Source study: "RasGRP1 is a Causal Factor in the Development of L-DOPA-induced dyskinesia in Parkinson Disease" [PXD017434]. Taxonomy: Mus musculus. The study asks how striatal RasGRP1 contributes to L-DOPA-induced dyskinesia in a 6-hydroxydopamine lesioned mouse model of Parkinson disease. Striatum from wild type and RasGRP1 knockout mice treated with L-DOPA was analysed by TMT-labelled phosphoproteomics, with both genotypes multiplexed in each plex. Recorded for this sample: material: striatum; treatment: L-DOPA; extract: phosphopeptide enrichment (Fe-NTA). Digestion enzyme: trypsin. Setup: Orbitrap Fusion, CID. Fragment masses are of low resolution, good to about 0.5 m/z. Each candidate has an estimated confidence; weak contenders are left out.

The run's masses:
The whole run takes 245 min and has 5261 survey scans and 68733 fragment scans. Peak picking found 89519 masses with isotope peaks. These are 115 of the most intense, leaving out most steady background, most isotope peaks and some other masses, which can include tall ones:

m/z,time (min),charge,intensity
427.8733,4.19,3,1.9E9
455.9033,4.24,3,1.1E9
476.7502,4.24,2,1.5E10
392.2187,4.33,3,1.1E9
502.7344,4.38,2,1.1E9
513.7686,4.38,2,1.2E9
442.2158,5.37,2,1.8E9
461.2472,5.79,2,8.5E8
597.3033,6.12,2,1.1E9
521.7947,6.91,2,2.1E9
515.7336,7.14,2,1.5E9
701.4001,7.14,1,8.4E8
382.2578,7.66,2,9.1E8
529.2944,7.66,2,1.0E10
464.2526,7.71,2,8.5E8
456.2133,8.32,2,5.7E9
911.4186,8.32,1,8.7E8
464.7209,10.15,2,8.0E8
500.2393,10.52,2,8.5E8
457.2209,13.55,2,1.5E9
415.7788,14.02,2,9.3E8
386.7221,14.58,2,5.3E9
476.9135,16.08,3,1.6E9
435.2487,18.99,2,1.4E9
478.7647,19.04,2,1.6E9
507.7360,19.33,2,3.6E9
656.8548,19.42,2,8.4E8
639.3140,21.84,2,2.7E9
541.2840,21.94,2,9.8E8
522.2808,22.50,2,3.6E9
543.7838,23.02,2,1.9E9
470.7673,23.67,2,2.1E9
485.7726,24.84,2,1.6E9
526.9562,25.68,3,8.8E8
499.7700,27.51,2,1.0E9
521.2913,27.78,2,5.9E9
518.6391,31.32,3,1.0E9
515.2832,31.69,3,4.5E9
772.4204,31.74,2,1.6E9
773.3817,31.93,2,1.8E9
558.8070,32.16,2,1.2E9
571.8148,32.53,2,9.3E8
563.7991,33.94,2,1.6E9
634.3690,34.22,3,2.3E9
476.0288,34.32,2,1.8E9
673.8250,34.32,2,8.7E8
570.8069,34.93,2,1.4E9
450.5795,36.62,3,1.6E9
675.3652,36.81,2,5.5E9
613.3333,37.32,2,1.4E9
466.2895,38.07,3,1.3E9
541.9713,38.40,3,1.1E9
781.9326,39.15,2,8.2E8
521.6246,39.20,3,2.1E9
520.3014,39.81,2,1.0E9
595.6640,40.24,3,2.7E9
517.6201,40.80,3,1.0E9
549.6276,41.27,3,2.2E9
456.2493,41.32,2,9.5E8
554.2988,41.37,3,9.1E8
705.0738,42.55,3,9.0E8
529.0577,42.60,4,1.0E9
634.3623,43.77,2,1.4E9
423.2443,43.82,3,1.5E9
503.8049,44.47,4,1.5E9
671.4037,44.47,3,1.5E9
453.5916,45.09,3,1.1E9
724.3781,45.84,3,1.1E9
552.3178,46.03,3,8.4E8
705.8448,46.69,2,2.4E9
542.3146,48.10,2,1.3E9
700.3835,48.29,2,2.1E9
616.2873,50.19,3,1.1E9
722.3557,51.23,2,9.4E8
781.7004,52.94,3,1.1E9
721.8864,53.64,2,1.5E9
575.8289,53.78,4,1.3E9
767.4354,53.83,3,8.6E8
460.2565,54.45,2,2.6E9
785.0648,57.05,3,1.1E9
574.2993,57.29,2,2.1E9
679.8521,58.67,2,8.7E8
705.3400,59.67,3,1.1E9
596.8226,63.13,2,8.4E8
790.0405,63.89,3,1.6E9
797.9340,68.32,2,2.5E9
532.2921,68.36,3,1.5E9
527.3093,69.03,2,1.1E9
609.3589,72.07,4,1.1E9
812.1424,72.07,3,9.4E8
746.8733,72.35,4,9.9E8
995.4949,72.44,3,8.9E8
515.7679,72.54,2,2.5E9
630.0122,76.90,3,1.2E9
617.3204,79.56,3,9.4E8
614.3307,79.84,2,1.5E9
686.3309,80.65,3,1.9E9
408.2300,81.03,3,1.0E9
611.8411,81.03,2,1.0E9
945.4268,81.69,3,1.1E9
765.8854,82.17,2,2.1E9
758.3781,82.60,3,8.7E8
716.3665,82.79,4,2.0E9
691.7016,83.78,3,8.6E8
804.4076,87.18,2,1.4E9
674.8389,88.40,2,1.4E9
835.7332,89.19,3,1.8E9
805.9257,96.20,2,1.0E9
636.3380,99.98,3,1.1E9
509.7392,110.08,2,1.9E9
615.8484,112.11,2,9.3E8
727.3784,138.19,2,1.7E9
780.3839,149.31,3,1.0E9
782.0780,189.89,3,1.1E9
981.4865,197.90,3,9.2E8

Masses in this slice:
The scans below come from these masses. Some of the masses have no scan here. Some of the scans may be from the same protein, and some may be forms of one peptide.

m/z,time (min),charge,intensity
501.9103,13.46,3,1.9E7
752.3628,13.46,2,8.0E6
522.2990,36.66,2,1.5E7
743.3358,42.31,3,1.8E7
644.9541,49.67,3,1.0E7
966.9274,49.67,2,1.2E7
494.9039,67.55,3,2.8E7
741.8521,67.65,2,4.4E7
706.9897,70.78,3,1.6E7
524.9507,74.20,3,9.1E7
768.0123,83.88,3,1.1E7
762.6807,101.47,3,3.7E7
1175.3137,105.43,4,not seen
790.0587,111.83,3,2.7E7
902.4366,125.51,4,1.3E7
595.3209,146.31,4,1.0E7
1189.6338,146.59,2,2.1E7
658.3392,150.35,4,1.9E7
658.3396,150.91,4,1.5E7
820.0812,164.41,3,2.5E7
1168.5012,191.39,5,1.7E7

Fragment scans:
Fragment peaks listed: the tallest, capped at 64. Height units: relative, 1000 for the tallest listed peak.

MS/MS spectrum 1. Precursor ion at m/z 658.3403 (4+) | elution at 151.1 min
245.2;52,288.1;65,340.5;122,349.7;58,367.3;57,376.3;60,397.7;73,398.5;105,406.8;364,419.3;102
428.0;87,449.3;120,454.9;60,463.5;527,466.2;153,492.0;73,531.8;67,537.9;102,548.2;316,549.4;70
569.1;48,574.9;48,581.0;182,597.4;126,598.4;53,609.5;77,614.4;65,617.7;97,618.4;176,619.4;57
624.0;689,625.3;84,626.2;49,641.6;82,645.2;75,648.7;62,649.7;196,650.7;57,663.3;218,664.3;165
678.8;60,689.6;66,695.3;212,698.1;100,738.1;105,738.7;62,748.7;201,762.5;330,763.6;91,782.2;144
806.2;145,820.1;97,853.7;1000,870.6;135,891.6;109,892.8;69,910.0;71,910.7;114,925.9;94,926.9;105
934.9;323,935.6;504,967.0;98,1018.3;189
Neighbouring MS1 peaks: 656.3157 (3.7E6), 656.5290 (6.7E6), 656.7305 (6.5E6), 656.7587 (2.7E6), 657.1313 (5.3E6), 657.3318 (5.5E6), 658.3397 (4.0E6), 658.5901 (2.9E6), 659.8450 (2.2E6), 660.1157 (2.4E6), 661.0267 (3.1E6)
Peak labels: y1 at 376.3 | y2++ at 245.2 | y10++ at 748.7 | y12++ at 853.7 | y13++ at 910.7 | y14++ at 967.0 | b9++ at 617.7 | b10++ at 698.1
Hits:
1. (+229.16)-EPIEILPNVC(+57.02)YTAC(+57.02)AT(+79.97)LK(+229.16) (confidence 40%)
2. (+229.16)-EPIEILPNVC(+57.02)Y(+79.97)TAC(+57.02)ATLK(+229.16) (confidence 35%)
3. (+229.16)-EPIEILPNVC(+57.02)YT(+79.97)AC(+57.02)ATLK(+229.16) (confidence 25%)
These differ only in where the modification sits.
From: BTB/POZ domain-containing protein 1 (Btbd1, P58544)

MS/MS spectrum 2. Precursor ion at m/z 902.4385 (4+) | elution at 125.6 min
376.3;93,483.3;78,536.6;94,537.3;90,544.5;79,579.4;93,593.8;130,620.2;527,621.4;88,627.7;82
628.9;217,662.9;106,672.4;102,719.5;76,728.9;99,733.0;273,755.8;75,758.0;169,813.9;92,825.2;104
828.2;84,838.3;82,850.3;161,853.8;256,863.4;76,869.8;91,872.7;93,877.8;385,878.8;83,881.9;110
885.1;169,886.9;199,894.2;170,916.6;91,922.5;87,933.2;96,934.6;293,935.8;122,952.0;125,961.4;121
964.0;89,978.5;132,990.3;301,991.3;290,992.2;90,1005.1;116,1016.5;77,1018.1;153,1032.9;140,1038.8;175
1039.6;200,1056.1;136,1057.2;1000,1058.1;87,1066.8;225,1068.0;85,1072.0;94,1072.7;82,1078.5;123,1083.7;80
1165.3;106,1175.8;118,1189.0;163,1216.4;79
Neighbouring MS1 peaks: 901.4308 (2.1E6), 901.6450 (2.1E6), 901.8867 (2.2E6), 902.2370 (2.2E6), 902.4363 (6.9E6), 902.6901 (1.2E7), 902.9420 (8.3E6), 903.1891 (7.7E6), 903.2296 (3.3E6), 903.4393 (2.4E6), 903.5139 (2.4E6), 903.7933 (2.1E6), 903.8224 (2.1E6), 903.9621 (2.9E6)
Peak labels: y1 at 376.3 | y3 at 620.2 | y4 at 719.5 | y14++ at 1038.8 | b8 at 1072.7 | b10++ at 628.9 | b11++ at 672.4 | y16-H3PO4++ at 1083.7 | parent-H3PO4++++ at 877.8
Hits:
1. (+229.16)-STHSSTELLASMGSVDETK(+229.16)EN(+0.98)GS(+79.97)VEDK(+229.16) (confidence 80%)
2. another sequence or form (confidence 20%)
From: BTB/POZ domain-containing protein 8 (Btbd8, D3YUB6), if the peptide is right

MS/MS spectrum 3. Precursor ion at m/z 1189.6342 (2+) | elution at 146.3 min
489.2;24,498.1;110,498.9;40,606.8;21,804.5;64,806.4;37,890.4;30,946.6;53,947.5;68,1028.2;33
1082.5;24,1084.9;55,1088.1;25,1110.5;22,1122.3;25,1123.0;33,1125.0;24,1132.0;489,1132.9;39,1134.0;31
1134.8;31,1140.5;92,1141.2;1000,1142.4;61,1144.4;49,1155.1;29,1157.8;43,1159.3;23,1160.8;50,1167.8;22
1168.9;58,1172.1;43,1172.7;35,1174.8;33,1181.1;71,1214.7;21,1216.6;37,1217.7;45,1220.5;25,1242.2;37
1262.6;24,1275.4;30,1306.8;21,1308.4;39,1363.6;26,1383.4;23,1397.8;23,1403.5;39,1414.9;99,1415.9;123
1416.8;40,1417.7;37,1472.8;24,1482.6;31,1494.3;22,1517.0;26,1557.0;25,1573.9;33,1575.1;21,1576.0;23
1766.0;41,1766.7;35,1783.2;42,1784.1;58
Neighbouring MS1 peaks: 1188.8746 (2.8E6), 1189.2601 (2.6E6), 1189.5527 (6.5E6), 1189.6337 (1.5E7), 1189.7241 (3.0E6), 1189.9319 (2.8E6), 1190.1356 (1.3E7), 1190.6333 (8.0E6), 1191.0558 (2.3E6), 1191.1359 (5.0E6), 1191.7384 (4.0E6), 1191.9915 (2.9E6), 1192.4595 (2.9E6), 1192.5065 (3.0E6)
Peak labels: y5 at 804.5 | y11 at 1414.9 | y15 at 1783.2 | b5 at 806.4 | y11-NH3 at 1397.8 | y15-NH3 at 1766.0 | b3-H3PO4 at 498.1 | b7-H2O at 946.6 | b7-NH3 at 947.5 | parent-H3PO4++ at 1140.5
Hits:
1. (+229.16)-QAS(+79.97)PLGTPTPEADTTLLK(+229.16) (confidence 90%)
From: GTP-binding protein REM 2 (Rem2, Q8VEL9)

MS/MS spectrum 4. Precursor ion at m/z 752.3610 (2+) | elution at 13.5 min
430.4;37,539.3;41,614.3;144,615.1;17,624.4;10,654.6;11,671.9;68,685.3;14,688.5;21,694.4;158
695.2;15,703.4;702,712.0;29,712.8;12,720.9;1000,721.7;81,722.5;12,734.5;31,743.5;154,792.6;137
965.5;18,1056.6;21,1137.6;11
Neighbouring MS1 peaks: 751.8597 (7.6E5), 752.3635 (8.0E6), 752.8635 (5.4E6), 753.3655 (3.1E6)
Peak labels: y4 at 430.4 | y6 at 614.3 | b3 at 539.3 | b6-H3PO4 at 792.6 | b8-H2O at 1056.6 | parent-H3PO4++ at 703.4 | parent-H2O++ at 743.5
Hits:
1. (+229.16)-HTAPSS(+79.97)PSPGTR (confidence 80%)
2. (+229.16)-HTAPS(+79.97)SPSPGTR (confidence 5%)
3. another sequence or form (confidence 15%)
These differ only in where the modification sits.
From: Transforming growth factor-beta receptor-associated protein 1 (Tgfbrap1, Q3UR70)

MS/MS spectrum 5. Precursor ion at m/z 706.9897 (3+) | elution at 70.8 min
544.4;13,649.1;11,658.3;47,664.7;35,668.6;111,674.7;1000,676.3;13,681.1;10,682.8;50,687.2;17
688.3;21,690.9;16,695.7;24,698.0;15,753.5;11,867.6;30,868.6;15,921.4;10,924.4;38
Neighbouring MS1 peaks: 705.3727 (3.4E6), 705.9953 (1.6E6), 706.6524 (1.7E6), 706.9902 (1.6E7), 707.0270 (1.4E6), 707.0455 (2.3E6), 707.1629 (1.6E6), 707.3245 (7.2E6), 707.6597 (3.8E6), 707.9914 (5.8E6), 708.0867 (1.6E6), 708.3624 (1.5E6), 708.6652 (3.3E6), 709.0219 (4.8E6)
Peak labels: y11++ at 695.7 | b14-H3PO4++ at 867.6 | b15-H3PO4++ at 924.4 | parent-H3PO4+++ at 674.7
Hits:
1. (+229.16)-TGEPDEEEGTFRSS(+79.97)IR (confidence 40%)
2. (+229.16)-TGEPDEEEGTFRS(+79.97)SIR (confidence 35%)
3. (+229.16)-TGEPDEEEGT(+79.97)FRSSIR (confidence 10%)
These differ only in where the modification sits.
From: Phospholemman (Fxyd1, Q9Z239)

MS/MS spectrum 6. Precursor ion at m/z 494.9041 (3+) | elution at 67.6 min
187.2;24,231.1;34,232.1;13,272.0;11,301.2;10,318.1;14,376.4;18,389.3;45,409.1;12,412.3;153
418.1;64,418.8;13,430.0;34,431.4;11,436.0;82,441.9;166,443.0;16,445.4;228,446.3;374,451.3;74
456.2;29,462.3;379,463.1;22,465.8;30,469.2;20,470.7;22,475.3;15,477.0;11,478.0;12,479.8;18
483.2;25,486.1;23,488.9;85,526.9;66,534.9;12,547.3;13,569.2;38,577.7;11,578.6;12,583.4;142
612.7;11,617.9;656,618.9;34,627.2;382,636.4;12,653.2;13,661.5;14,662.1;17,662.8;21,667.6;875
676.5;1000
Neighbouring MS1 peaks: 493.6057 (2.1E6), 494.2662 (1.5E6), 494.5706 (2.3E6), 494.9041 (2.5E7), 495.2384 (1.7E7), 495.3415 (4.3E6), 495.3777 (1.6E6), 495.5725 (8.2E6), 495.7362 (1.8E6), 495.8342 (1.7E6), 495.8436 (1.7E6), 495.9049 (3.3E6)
Peak labels: y2 at 231.1 | y8++ at 465.8 | b6++ at 526.9 | b7++ at 583.4 | b9++ at 676.5 | b8-H2O++ at 617.9 | b9-H2O+++ at 445.4 | b8++ or b9-H3PO4++ at 627.2 | parent-H3PO4+++ at 462.3 | parent-H2O+++ at 488.9
Hits:
1. (+229.16)-S(+79.97)RSC(+57.02)HDLSVL (confidence 85%)
2. (+229.16)-SRS(+79.97)C(+57.02)HDLSVL (confidence 15%)
These differ only in where the modification sits.
From: GTP-binding protein REM 2 (Rem2, Q8VEL9)

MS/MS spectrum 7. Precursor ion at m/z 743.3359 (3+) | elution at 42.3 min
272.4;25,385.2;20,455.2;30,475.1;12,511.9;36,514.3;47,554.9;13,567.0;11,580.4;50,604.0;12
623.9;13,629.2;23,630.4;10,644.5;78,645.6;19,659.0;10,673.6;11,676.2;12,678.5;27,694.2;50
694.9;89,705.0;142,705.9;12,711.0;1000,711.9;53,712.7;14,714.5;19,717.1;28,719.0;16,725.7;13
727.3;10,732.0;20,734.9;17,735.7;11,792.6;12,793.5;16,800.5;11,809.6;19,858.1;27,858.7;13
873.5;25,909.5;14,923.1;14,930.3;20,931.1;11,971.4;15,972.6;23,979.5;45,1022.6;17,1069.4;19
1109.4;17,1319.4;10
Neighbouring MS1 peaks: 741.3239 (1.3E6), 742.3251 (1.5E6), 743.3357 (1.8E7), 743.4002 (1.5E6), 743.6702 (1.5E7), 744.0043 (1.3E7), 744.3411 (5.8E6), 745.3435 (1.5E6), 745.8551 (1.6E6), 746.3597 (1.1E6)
Peak labels: y2 at 272.4 | y4 at 514.3 | y5 at 629.2 | b5 at 644.5 | b8++ at 511.9 | b14++ at 858.1 | b12-H3PO4++ at 694.2 | b15-H3PO4++ at 873.5 | b16-H3PO4++ at 930.3 | parent-H3PO4+++ at 711.0 | y5 iso1 at 630.4 | b5 iso1 at 645.6
Hits:
1. (+229.16)-QGGGDHQIHSAS(+79.97)DDEIPR (confidence 90%)
2. (+229.16)-QGGGDHQIHS(+79.97)ASDDEIPR (confidence 10%)
These differ only in where the modification sits.
From: BTB/POZ domain-containing protein 8 (Btbd8, D3YUB6)

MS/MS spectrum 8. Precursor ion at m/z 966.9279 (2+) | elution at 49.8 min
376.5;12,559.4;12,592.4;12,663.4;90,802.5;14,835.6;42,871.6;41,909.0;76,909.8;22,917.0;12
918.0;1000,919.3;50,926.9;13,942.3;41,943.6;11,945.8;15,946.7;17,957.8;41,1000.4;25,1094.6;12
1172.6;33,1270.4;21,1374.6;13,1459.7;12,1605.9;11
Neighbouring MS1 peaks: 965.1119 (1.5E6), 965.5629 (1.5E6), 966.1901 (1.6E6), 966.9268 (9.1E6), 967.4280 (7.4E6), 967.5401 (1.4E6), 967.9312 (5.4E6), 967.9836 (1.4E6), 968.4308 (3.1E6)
Peak labels: y3 at 592.4 | y4 at 663.4 | y6 at 835.6 | y11 at 1374.6 | b3 at 559.4 | b6 at 802.5 | b10 at 1270.4 | b7-H3PO4 at 871.6 | b8-H3PO4 at 1000.4 | b10-H3PO4 at 1172.6 | b13-H3PO4 at 1459.7 | parent-H3PO4++ at 918.0 | parent-H2O++ at 957.8
Hits:
1. (+229.16)-AEEGGES(+79.97)EGDASEK(+229.16) (confidence 99%)
From: 17S U2 SnRNP complex component HTATSF1 (Htatsf1, Q8BGC0)

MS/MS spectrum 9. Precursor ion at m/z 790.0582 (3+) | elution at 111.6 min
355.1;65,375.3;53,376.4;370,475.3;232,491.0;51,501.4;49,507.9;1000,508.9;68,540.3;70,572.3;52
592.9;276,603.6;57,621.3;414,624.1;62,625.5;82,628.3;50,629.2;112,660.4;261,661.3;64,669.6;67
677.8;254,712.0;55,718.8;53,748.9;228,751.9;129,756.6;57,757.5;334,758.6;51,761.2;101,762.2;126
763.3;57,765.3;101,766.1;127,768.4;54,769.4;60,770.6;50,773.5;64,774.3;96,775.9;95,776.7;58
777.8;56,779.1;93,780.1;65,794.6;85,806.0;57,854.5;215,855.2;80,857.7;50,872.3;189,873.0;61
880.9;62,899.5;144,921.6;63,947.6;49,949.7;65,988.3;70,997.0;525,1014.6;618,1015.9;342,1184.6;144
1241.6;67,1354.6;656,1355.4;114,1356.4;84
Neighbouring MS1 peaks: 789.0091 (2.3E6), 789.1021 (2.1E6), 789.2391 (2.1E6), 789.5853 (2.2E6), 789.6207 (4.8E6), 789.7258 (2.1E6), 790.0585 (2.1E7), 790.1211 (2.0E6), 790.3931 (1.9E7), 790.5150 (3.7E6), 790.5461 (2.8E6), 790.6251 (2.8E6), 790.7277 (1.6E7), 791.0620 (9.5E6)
Peak labels: y1 at 376.4 | y2 at 475.3 | y3 at 603.6 | y4 at 660.4 | y7 at 1014.6 | y7++ at 507.9 | y12++ at 748.9 | b3 at 625.5 | b5 at 872.3 | b9 at 1241.6 | b9++ at 621.3 | b10 at 1354.6 | b15++ at 947.6 | b16++ at 997.0 | y6-H2O at 899.5 | b5-H3PO4 at 774.3 | b9-H3PO4++ at 572.3 | b10-H3PO4++ at 629.2 | b13-H3PO4++ at 806.0 | b8++ or y9++ at 592.9 | b10++ or b11-H3PO4++ at 677.8 | b8 or y9 at 1184.6 | parent-H3PO4+++ at 757.5 | y4 iso1 at 661.3 | b10 iso1 at 1355.4
Hits:
1. (+229.16)-S(+79.97)LDSC(+57.02)PSQGLPQEGQVK(+229.16) (confidence 65%)
2. (+229.16)-SLDS(+79.97)C(+57.02)PSQGLPQEGQVK(+229.16) (confidence 35%)
These differ only in where the modification sits.
From: BTB/POZ domain-containing protein 8 (Btbd8, D3YUB6)

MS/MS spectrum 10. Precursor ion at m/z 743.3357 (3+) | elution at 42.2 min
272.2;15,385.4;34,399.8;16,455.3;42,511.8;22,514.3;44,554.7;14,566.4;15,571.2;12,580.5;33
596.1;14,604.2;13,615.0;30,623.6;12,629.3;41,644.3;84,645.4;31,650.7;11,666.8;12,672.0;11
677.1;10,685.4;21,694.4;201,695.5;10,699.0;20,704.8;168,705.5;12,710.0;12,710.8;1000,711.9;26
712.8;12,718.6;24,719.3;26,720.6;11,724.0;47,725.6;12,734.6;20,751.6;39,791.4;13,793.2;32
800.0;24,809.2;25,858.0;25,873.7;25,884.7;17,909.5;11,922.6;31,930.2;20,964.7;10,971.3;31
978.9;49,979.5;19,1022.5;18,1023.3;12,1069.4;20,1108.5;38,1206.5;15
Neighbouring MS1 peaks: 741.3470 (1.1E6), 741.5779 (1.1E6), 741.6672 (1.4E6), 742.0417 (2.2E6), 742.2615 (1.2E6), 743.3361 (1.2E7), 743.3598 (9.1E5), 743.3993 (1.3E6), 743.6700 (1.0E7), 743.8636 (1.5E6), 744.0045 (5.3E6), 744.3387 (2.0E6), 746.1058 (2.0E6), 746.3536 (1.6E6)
The same precursor as scan 7 and at about the same time. Shared peaks include scan 7's b5, b8++, b14++, y4 and y5.
Peak labels: y3 at 385.4 | y4 at 514.3 | y5 at 629.3 | y13++ at 793.2 | b5 at 644.3 | b8++ at 511.8 | b14++ at 858.0 | b15++ at 922.6 | y9-H3PO4 at 971.3 | y10-H3PO4 at 1108.5 | b13-H3PO4++ at 751.6 | b14-H3PO4++ at 809.2 | b15-H3PO4++ at 873.7 | parent-H3PO4+++ at 710.8 | b5 iso1 at 645.4
Hits:
1. (+229.16)-QGGGDHQIHSAS(+79.97)DDEIPR (confidence 65%)
2. (+229.16)-QGGGDHQIHS(+79.97)ASDDEIPR (confidence 30%)
These differ only in where the modification sits.
From: BTB/POZ domain-containing protein 8 (Btbd8, D3YUB6)

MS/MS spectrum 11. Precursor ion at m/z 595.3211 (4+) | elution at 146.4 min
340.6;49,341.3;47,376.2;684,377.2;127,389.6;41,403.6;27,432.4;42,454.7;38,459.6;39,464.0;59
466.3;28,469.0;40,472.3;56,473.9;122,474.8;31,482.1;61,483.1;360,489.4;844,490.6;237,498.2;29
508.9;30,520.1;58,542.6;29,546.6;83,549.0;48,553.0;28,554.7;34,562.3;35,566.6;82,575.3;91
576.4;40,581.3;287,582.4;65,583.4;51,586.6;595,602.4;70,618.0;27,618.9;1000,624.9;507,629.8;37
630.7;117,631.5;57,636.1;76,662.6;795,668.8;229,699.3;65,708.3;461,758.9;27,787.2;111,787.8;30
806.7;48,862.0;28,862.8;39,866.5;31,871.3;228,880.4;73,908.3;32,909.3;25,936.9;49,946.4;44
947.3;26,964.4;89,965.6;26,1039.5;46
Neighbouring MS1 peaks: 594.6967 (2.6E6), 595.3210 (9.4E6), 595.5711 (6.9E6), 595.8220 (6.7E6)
Peak labels: y1 at 376.2 | y2 at 489.4 | y3 at 602.4 | y13++ at 787.2 | b7 at 964.4 | b10++ at 630.7 | b3-H3PO4 at 498.2 | b7-H3PO4 at 866.5 | b7-H2O at 946.4 | b10-H3PO4++ at 581.3 | y11++ or b5-H3PO4 at 708.3 | y1 iso1 at 377.2 | b7-H2O iso1 at 947.3
Hits:
1. (+229.16)-QAS(+79.97)PLGTPTPEADTTLLK(+229.16) (confidence 90%)
From: GTP-binding protein REM 2 (Rem2, Q8VEL9)

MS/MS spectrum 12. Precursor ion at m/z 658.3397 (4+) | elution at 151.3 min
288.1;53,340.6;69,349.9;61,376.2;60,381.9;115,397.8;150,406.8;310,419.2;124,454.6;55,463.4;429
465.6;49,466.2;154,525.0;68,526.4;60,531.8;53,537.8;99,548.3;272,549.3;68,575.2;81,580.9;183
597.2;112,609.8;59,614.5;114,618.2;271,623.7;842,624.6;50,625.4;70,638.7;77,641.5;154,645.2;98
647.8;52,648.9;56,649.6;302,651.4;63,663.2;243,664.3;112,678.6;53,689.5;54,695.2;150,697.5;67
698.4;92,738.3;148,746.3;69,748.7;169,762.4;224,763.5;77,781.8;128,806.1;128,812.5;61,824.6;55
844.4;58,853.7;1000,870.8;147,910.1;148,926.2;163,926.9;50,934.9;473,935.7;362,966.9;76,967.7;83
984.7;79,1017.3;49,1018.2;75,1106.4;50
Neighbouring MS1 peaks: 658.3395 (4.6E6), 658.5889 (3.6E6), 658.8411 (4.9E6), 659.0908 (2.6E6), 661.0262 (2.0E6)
Peak labels: y1 at 376.2 | y10++ at 748.7 | y12++ at 853.7 | y14++ at 966.9 | b4 at 698.4 | b9++ at 618.2
Hits:
1. (+229.16)-EPIEILPNVC(+57.02)YTAC(+57.02)AT(+79.97)LK(+229.16) (confidence 25%)
2. (+229.16)-EPIEILPNVC(+57.02)Y(+79.97)TAC(+57.02)ATLK(+229.16) (confidence 15%)
3. (+229.16)-EPIEILPNVC(+57.02)YT(+79.97)AC(+57.02)ATLK(+229.16) (confidence 10%)
4. another sequence or form (confidence 50%)
These differ only in where the modification sits.
From: BTB/POZ domain-containing protein 1 (Btbd1, P58544), if the peptide is right

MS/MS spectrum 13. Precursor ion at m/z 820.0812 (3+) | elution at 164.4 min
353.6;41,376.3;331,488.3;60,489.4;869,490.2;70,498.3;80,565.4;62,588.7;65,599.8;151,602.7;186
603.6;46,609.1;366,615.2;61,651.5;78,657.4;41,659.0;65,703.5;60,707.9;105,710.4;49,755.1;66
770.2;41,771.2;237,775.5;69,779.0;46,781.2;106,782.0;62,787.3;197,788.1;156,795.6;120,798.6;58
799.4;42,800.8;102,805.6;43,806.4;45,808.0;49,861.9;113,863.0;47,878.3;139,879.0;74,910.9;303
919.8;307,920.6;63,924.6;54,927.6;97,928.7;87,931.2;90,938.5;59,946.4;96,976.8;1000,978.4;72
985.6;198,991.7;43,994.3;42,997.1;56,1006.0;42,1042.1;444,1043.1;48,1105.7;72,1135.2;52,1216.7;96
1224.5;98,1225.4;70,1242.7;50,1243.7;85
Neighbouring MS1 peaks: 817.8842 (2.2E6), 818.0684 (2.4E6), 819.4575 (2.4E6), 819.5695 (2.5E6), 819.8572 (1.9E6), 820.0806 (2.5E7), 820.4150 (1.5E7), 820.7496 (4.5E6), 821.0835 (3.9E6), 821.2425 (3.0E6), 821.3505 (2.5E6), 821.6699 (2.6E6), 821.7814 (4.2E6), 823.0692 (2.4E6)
Relative to scan 11, this peptide measures about 79.97 Da heavier. Shared peaks include that scan's y1, y2 and y3.
Peak labels: y1 at 376.3 | y2 at 489.4 | y3 at 602.7 | y4 at 703.5 | y9 at 1216.7 | y9++ at 609.1 | y11++ at 707.9 | y12++ at 798.6 | b5 at 806.4 | b9 at 1242.7 | b14++ at 878.3 | b16++ at 985.6 | b17++ at 1042.1 | y9-H2O++ at 599.8 | b3-H3PO4 at 498.3 | b9-H2O at 1224.5 | b13-H3PO4++ at 779.0 | b16-H2O++ at 976.8 | b15-H2O++ or y6 at 919.8 | y2 iso1 at 490.2 | y3 iso1 at 603.6 | b9-H2O iso1 at 1225.4
Hits:
1. (+229.16)-QAS(+79.97)PLGT(+79.97)PTPEADTTLLK(+229.16) (confidence 98%)
From: GTP-binding protein REM 2 (Rem2, Q8VEL9)

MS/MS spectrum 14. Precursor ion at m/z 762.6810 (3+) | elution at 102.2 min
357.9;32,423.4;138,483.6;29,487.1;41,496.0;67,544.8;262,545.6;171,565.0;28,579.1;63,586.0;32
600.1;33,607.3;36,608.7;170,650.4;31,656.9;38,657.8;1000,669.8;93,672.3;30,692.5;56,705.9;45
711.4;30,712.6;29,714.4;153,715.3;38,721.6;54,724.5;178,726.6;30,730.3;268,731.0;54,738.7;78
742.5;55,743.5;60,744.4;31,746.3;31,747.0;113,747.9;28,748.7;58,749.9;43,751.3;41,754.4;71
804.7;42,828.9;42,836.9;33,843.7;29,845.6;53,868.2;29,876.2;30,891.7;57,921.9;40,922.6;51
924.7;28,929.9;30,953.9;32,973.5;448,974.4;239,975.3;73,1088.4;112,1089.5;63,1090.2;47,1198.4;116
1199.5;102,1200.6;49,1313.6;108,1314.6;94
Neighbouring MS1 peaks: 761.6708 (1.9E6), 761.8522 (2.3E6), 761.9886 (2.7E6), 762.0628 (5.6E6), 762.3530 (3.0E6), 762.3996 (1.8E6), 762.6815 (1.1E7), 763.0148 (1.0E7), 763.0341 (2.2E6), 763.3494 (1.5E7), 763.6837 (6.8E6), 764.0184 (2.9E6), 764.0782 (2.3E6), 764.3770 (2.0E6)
Peak labels: y6 at 711.4 | y9 at 1088.4 | y9++ at 544.8 | y10++ at 608.7 | y11 at 1313.6 | b6 at 714.4 | b7++ at 423.4 | b8 at 973.5 | y12-H3PO4++ at 672.3 | y10-H2O or b10 at 1198.4 | parent-H3PO4+++ at 730.3 | b6 iso1 at 715.3 | b8 iso1 at 974.4 | y9 iso1 at 1089.5 | y11 iso1 at 1314.6
Hits:
1. (+229.16)-TAPSAGMQPQPS(+79.97)LC(+57.02)SSAMR (confidence 35%)
2. (+229.16)-TAPSAGMQPQPSLC(+57.02)SS(+79.97)AMR (confidence 30%)
3. (+229.16)-TAPSAGMQPQPSLC(+57.02)S(+79.97)SAMR (confidence 30%)
These differ only in where the modification sits.
From: calcium/calmodulin-dependent protein kinase (Camk2g, A0A2I3BQP6)

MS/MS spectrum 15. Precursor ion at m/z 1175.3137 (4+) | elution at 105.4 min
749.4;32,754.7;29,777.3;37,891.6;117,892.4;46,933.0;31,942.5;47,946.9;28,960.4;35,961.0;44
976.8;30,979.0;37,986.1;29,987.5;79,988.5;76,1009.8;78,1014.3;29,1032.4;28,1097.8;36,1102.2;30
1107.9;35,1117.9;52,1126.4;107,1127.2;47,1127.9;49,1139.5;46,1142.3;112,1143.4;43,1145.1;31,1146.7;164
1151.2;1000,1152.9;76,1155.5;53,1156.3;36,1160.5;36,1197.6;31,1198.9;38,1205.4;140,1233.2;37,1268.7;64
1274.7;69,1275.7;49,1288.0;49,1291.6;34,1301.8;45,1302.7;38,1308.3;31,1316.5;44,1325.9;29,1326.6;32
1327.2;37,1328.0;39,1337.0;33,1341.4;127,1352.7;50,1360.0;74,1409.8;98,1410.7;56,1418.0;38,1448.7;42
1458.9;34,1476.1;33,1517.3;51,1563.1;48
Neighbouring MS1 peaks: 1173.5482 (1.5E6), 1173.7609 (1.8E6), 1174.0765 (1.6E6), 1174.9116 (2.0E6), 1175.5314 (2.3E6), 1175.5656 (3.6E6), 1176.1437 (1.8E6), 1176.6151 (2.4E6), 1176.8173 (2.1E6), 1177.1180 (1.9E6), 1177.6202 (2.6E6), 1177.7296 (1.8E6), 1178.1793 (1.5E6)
Peak labels: y7 at 987.5 | y24++ at 1458.9 | b13++ at 891.6 | y11-H3PO4 or y24-H3PO4++ at 1409.8
Hits:
1. (+229.16)-QRPHESPC(+57.02)TLAC(+57.02)DTSGPEVSQIPC(+57.02)RPQPQS(+79.97)PLGSQEK(+229.16) at M+1 (confidence 50%)
2. (+229.16)-QRPHESPC(+57.02)TLAC(+57.02)DTS(+79.97)GPEVSQIPC(+57.02)RPQPQSPLGSQEK(+229.16) at M+1 (confidence 5%)
3. (+229.16)-QRPHESPC(+57.02)TLAC(+57.02)DTSGPEVS(+79.97)QIPC(+57.02)RPQPQSPLGSQEK(+229.16) at M+1 (confidence 5%)
4. (+229.16)-QRPHESPC(+57.02)TLAC(+57.02)DT(+79.97)SGPEVSQIPC(+57.02)RPQPQSPLGSQEK(+229.16) at M+1 (confidence 5%)
5. another sequence or form (confidence 35%)
These differ only in where the modification sits.
From: BTB/POZ domain-containing protein 8 (Btbd8, D3YUB6), if the peptide is right

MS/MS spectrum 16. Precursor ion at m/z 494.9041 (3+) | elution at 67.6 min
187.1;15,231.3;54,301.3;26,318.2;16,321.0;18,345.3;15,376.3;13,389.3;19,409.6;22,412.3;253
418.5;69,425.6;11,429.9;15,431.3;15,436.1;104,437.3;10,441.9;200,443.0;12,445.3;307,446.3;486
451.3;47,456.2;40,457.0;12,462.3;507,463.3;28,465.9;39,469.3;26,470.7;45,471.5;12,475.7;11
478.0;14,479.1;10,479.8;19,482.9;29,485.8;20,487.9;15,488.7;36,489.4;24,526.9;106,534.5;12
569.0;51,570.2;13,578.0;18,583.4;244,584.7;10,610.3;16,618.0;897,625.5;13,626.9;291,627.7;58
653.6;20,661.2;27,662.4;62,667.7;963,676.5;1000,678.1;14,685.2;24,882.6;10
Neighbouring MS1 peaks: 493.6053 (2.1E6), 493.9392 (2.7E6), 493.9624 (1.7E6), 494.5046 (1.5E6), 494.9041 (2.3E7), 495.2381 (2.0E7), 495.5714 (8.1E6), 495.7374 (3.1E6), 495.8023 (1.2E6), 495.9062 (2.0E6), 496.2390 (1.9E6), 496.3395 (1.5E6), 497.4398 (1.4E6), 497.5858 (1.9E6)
The same precursor as scan 6 and at about the same time. Shared peaks include scan 6's b6++, b7++, b9++, y2 and y8++.
Peak labels: y2 at 231.3 | y8++ at 465.9 | b5++ at 469.3 | b6++ at 526.9 | b7++ at 583.4 | b8++ at 626.9 | b9++ at 676.5 | b8-H2O++ at 618.0 | b8-H2O+++ at 412.3 | b9-H2O++ or b9-NH3++ at 667.7 | parent-H3PO4+++ at 462.3
Hits:
1. (+229.16)-S(+79.97)RSC(+57.02)HDLSVL (confidence 90%)
2. (+229.16)-SRS(+79.97)C(+57.02)HDLSVL (confidence 10%)
These differ only in where the modification sits.
From: GTP-binding protein REM 2 (Rem2, Q8VEL9)

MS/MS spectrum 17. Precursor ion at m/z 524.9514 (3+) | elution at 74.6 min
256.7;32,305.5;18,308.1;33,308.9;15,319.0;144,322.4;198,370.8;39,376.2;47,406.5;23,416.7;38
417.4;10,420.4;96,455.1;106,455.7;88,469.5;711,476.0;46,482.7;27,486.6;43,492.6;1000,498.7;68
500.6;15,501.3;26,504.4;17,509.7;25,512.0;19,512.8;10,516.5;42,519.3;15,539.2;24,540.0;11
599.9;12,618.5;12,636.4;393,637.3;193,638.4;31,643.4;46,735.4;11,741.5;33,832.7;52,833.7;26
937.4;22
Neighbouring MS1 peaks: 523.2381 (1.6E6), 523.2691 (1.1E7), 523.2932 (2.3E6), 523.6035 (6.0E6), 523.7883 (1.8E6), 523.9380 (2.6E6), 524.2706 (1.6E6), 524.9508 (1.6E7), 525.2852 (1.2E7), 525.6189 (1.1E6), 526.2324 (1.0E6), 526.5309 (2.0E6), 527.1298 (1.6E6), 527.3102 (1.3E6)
Peak labels: y1 at 376.2 | y2 at 539.2 | y3 at 636.4 | y3++ at 319.0 | y5 at 832.7 | y5++ at 416.7 | y6++ at 482.7 | b4 at 741.5 | b6 at 937.4 | b6++ at 469.5 | b3-H3PO4++ at 256.7 | b4-H3PO4 at 643.4 | b4-H3PO4++ at 322.4 | b5-H3PO4++ at 370.8 | parent-H3PO4+++ at 492.6 | y2 iso1 at 540.0 | y3 iso1 at 637.3 | y5 iso1 at 833.7
Hits:
1. (+229.16)-RGS(+79.97)MPVPYK(+229.16) (confidence 99%)
From: GTP-binding protein REM 2 (Rem2, Q8VEL9)

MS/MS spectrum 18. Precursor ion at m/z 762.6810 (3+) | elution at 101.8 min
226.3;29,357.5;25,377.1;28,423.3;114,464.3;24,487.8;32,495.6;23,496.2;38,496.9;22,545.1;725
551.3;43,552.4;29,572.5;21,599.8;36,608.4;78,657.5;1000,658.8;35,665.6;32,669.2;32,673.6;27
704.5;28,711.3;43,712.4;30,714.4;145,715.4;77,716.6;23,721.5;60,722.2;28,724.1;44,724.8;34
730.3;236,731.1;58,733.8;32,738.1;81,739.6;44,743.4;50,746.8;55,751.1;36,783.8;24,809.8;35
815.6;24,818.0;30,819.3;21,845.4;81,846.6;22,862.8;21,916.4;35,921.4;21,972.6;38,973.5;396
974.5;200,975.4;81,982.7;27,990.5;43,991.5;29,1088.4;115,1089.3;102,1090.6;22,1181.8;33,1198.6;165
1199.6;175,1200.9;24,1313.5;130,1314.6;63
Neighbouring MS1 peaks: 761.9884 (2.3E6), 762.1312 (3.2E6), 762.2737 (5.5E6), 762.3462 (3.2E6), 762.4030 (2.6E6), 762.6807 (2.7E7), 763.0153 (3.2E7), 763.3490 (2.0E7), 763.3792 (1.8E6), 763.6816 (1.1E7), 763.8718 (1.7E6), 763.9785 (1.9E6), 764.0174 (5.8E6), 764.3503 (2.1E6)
Peak labels: y3 at 377.1 | y4 at 464.3 | y5 at 551.3 | y6 at 711.3 | y9 at 1088.4 | y9++ at 545.1 | y11 at 1313.5 | y11++ at 657.5 | y12++ at 721.5 | b6 at 714.4 | b7 at 845.4 | b7++ at 423.3 | b8 at 973.5 | b10 at 1198.6 | y9-H3PO4 at 990.5 | y11-H3PO4++ at 608.4 | y13-H3PO4++ at 738.1 | b13-H3PO4++ at 739.6 | b15-H3PO4++ at 862.8 | parent-H3PO4+++ at 730.3 | b6 iso1 at 715.4 | b7 iso1 at 846.6 | b8 iso1 at 974.5 | y11 iso1 at 1314.6
Hits:
1. (+229.16)-TAPSAGMQPQPS(+79.97)LC(+57.02)SSAMR (confidence 99%)
From: calcium/calmodulin-dependent protein kinase (Camk2g, A0A2I3BQP6)

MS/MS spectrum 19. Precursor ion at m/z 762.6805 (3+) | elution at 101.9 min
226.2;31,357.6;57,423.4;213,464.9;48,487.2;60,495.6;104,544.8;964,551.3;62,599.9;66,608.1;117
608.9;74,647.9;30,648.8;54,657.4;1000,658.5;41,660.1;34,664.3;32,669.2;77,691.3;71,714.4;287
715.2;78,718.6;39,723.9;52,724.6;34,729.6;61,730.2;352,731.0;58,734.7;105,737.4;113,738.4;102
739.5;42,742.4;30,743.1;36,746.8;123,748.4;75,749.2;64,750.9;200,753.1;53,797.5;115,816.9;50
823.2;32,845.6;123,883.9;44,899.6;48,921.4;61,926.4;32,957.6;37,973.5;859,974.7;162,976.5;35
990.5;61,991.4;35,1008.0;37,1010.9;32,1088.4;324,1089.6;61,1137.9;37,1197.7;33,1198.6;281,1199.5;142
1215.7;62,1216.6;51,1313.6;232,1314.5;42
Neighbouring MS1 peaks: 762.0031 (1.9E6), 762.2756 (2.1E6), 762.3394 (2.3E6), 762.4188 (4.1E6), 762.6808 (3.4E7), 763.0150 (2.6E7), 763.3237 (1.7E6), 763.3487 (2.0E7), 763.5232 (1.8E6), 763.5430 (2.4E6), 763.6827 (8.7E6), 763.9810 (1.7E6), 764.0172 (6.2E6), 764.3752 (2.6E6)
Peak labels: y5 at 551.3 | y9 at 1088.4 | y9++ at 544.8 | y11 at 1313.6 | b6 at 714.4 | b7++ at 423.4 | b8 at 973.5 | b10 at 1198.6 | y9-H3PO4 at 990.5 | y9-H3PO4++ at 495.6 | b5 or y11++ at 657.4 | y16-H3PO4++ or b7 at 845.6 | parent-H3PO4+++ at 730.2 | b6 iso1 at 715.2 | b8 iso1 at 974.7 | b10 iso1 at 1199.5 | y11 iso1 at 1314.5
Hits:
1. (+229.16)-TAPSAGMQPQPS(+79.97)LC(+57.02)SSAMR (confidence 35%)
2. (+229.16)-TAPSAGMQPQPSLC(+57.02)S(+79.97)SAMR (confidence 30%)
3. (+229.16)-TAPSAGMQPQPSLC(+57.02)SS(+79.97)AMR (confidence 25%)
These differ only in where the modification sits.
From: calcium/calmodulin-dependent protein kinase (Camk2g, A0A2I3BQP6)

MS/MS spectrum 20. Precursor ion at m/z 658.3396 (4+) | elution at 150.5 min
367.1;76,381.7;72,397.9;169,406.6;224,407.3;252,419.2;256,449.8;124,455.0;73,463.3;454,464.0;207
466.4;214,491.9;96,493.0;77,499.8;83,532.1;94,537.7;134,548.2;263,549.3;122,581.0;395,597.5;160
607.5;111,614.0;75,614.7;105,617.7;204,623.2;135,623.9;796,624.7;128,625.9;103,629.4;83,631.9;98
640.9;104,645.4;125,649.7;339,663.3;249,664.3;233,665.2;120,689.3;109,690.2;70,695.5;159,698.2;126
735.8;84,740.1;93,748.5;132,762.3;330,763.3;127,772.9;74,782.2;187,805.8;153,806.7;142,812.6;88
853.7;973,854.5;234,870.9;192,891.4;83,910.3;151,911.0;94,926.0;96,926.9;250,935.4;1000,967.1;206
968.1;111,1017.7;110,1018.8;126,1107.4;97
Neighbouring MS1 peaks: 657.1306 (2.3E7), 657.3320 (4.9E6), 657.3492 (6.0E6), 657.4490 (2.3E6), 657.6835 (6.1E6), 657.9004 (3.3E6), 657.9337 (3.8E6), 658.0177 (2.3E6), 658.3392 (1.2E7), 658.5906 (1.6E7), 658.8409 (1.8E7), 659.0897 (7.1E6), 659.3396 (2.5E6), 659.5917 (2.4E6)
Peak labels: y10++ at 748.5 | y12++ at 853.7 | y14++ at 967.1 | y9-H3PO4++ at 649.7 | b4 or b10++ at 698.2
Hits:
1. (+229.16)-EPIEILPNVC(+57.02)YTAC(+57.02)AT(+79.97)LK(+229.16) (confidence 30%)
2. (+229.16)-EPIEILPNVC(+57.02)YT(+79.97)AC(+57.02)ATLK(+229.16) (confidence 15%)
3. (+229.16)-EPIEILPNVC(+57.02)Y(+79.97)TAC(+57.02)ATLK(+229.16) (confidence 15%)
4. another sequence or form (confidence 40%)
These differ only in where the modification sits.
From: BTB/POZ domain-containing protein 1 (Btbd1, P58544), if the peptide is right

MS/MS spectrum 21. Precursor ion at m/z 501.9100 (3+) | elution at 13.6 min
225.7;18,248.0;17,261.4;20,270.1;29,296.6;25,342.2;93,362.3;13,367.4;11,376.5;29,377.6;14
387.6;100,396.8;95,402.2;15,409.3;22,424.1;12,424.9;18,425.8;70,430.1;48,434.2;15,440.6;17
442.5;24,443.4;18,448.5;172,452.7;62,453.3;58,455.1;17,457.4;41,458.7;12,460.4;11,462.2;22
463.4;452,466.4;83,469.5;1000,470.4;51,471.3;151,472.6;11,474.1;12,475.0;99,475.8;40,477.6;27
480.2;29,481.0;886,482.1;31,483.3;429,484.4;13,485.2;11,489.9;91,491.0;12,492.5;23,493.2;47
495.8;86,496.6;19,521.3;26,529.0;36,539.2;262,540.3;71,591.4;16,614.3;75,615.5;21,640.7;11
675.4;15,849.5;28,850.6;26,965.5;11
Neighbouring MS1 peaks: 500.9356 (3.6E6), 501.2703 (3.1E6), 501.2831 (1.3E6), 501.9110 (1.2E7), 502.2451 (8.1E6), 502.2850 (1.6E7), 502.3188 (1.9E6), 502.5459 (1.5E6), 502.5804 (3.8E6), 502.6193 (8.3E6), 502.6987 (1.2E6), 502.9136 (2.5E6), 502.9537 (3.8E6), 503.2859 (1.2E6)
Peak labels: y4 at 430.1 | y6 at 614.3 | y9++ at 483.3 | b3 at 539.2 | b3++ at 270.1 | y7-H3PO4++ at 342.2 | b3-H2O at 521.3 | b6-H3PO4++ at 396.8 | parent-H3PO4+++ at 469.5 | parent-H2O+++ at 495.8 | b3 iso1 at 540.3 | y6 iso1 at 615.5
Hits:
1. (+229.16)-HTAPSS(+79.97)PSPGTR (confidence 55%)
2. another sequence or form (confidence 45%)
From: Transforming growth factor-beta receptor-associated protein 1 (Tgfbrap1, Q3UR70), if the peptide is right

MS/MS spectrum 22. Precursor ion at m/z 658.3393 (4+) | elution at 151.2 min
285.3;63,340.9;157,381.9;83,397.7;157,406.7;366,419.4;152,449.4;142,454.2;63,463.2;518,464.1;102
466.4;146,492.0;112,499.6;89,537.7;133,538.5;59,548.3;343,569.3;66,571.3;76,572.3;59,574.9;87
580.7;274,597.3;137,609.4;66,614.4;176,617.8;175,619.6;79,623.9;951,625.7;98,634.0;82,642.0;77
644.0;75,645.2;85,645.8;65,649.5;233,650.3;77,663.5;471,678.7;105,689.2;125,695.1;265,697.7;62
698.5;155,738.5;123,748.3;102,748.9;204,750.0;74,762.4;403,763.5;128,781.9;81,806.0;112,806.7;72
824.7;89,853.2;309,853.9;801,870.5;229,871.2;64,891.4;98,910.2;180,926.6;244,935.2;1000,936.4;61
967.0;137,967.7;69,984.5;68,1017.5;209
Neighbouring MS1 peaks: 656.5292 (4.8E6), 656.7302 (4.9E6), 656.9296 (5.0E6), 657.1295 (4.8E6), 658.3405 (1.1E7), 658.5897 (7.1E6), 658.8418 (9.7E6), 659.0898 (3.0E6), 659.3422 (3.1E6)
Peak labels: y10++ at 748.3 | y12++ at 853.9 | y14++ at 967.0 | b3 at 569.3 | b9++ at 617.8 | b14-H3PO4++ at 936.4 | parent-H3PO4++++ at 634.0
Hits:
1. (+229.16)-EPIEILPNVC(+57.02)YT(+79.97)AC(+57.02)ATLK(+229.16) (confidence 40%)
2. (+229.16)-EPIEILPNVC(+57.02)YTAC(+57.02)AT(+79.97)LK(+229.16) (confidence 30%)
3. (+229.16)-EPIEILPNVC(+57.02)Y(+79.97)TAC(+57.02)ATLK(+229.16) (confidence 15%)
These differ only in where the modification sits.
From: BTB/POZ domain-containing protein 1 (Btbd1, P58544)

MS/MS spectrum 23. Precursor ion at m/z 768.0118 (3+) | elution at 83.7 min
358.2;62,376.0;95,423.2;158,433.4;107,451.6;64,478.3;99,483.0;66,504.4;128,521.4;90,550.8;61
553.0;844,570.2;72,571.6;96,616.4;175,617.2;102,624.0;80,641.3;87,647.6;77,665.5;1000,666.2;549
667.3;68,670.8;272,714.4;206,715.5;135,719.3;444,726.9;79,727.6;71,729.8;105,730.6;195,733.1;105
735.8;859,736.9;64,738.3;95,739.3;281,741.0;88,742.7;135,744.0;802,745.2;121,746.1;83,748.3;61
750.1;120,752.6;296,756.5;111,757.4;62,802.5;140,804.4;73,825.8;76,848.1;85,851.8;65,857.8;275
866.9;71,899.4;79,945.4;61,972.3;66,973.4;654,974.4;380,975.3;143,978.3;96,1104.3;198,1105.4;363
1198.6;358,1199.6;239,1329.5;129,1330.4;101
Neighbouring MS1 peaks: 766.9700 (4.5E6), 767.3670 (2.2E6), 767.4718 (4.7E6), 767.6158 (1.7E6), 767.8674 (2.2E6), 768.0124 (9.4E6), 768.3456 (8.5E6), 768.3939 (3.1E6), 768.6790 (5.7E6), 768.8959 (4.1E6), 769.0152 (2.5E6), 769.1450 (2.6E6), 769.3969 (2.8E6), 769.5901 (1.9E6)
Peak labels: y8++ at 504.4 | y9 at 1104.3 | y9++ at 553.0 | y11 at 1329.5 | y11++ at 665.5 | y12++ at 729.8 | b6 at 714.4 | b7++ at 423.2 | b8 at 973.4 | b10 at 1198.6 | b13++ at 748.3 | y11-H3PO4++ at 616.4 | b13-H2O++ at 739.3 | a8 at 945.4 | parent-H3PO4+++ at 735.8 | b8 iso1 at 974.4 | b10 iso1 at 1199.6 | y11 iso1 at 1330.4
Hits:
1. (+229.16)-TAPSAGMQPQPSLC(+57.02)S(+79.97)SAM(+15.99)R (confidence 45%)
2. (+229.16)-TAPSAGMQPQPSLC(+57.02)SS(+79.97)AM(+15.99)R (confidence 25%)
3. (+229.16)-TAPSAGMQPQPS(+79.97)LC(+57.02)SSAM(+15.99)R (confidence 20%)
These differ only in where the modification sits.
From: calcium/calmodulin-dependent protein kinase (Camk2g, A0A2I3BQP6)

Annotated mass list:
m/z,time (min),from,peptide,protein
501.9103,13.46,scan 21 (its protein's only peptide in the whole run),(+229.16)-HTAPSS(+79.97)PSPGTR (uncertain),"Tgfbrap1, if the peptide is right (rests on one peptide)"
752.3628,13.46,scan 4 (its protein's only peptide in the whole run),(+229.16)-HTAPSS(+79.97)PSPGTR (site uncertain),Tgfbrap1 (rests on one peptide)
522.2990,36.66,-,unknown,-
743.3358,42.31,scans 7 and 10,(+229.16)-QGGGDHQIHSAS(+79.97)DDEIPR (site uncertain),Btbd8
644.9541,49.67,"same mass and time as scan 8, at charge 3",(+229.16)-AEEGGES(+79.97)EGDASEK(+229.16),Htatsf1
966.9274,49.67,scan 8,(+229.16)-AEEGGES(+79.97)EGDASEK(+229.16),Htatsf1
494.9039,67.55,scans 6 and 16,(+229.16)-S(+79.97)RSC(+57.02)HDLSVL (site uncertain),Rem2
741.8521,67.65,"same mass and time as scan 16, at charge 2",(+229.16)-S(+79.97)RSC(+57.02)HDLSVL (site uncertain),Rem2
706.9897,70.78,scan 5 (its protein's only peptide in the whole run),(+229.16)-TGEPDEEEGTFRSS(+79.97)IR (site uncertain),Fxyd1 (rests on one peptide)
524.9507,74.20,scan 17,(+229.16)-RGS(+79.97)MPVPYK(+229.16),Rem2
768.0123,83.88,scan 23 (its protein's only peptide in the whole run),(+229.16)-TAPSAGMQPQPSLC(+57.02)S(+79.97)SAM(+15.99)R (site uncertain),Camk2g (rests on one peptide)
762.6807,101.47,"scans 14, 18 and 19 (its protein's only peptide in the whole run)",(+229.16)-TAPSAGMQPQPS(+79.97)LC(+57.02)SSAMR,Camk2g (rests on one peptide)
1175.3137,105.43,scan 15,(+229.16)-QRPHESPC(+57.02)TLAC(+57.02)DTSGPEVSQIPC(+57.02)RPQPQS(+79.97)PLGSQEK(+229.16) at M+1 (uncertain),"Btbd8, if the peptide is right"
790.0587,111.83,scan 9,(+229.16)-S(+79.97)LDSC(+57.02)PSQGLPQEGQVK(+229.16) (site uncertain),Btbd8
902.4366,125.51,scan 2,(+229.16)-STHSSTELLASMGSVDETK(+229.16)EN(+0.98)GS(+79.97)VEDK(+229.16) (uncertain),"Btbd8, if the peptide is right"
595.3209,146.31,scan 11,(+229.16)-QAS(+79.97)PLGTPTPEADTTLLK(+229.16),Rem2
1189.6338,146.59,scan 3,(+229.16)-QAS(+79.97)PLGTPTPEADTTLLK(+229.16),Rem2
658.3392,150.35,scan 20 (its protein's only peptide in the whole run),(+229.16)-EPIEILPNVC(+57.02)YTAC(+57.02)AT(+79.97)LK(+229.16) (only a guess),"Btbd1, if the peptide is right (rests on one peptide)"
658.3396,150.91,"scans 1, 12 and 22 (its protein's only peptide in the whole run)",(+229.16)-EPIEILPNVC(+57.02)YT(+79.97)AC(+57.02)ATLK(+229.16) (site uncertain),Btbd1 (rests on one peptide)
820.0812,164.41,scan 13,(+229.16)-QAS(+79.97)PLGT(+79.97)PTPEADTTLLK(+229.16),Rem2
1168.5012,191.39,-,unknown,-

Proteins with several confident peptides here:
- Scans 3, 6, 11, 13, 16 and 17: 3 peptides of GTP-binding protein REM 2 (Rem2, Q8VEL9). These scans cover residues 25-42, 67-75 and 332-341 of its 341 residues.
- Scans 7, 9 and 10: 2 peptides of BTB/POZ domain-containing protein 8 (Btbd8, D3YUB6). These scans cover residues 1286-1303 and 1563-1579 of its 1751 residues. Scans 2 and 15 may belong here too.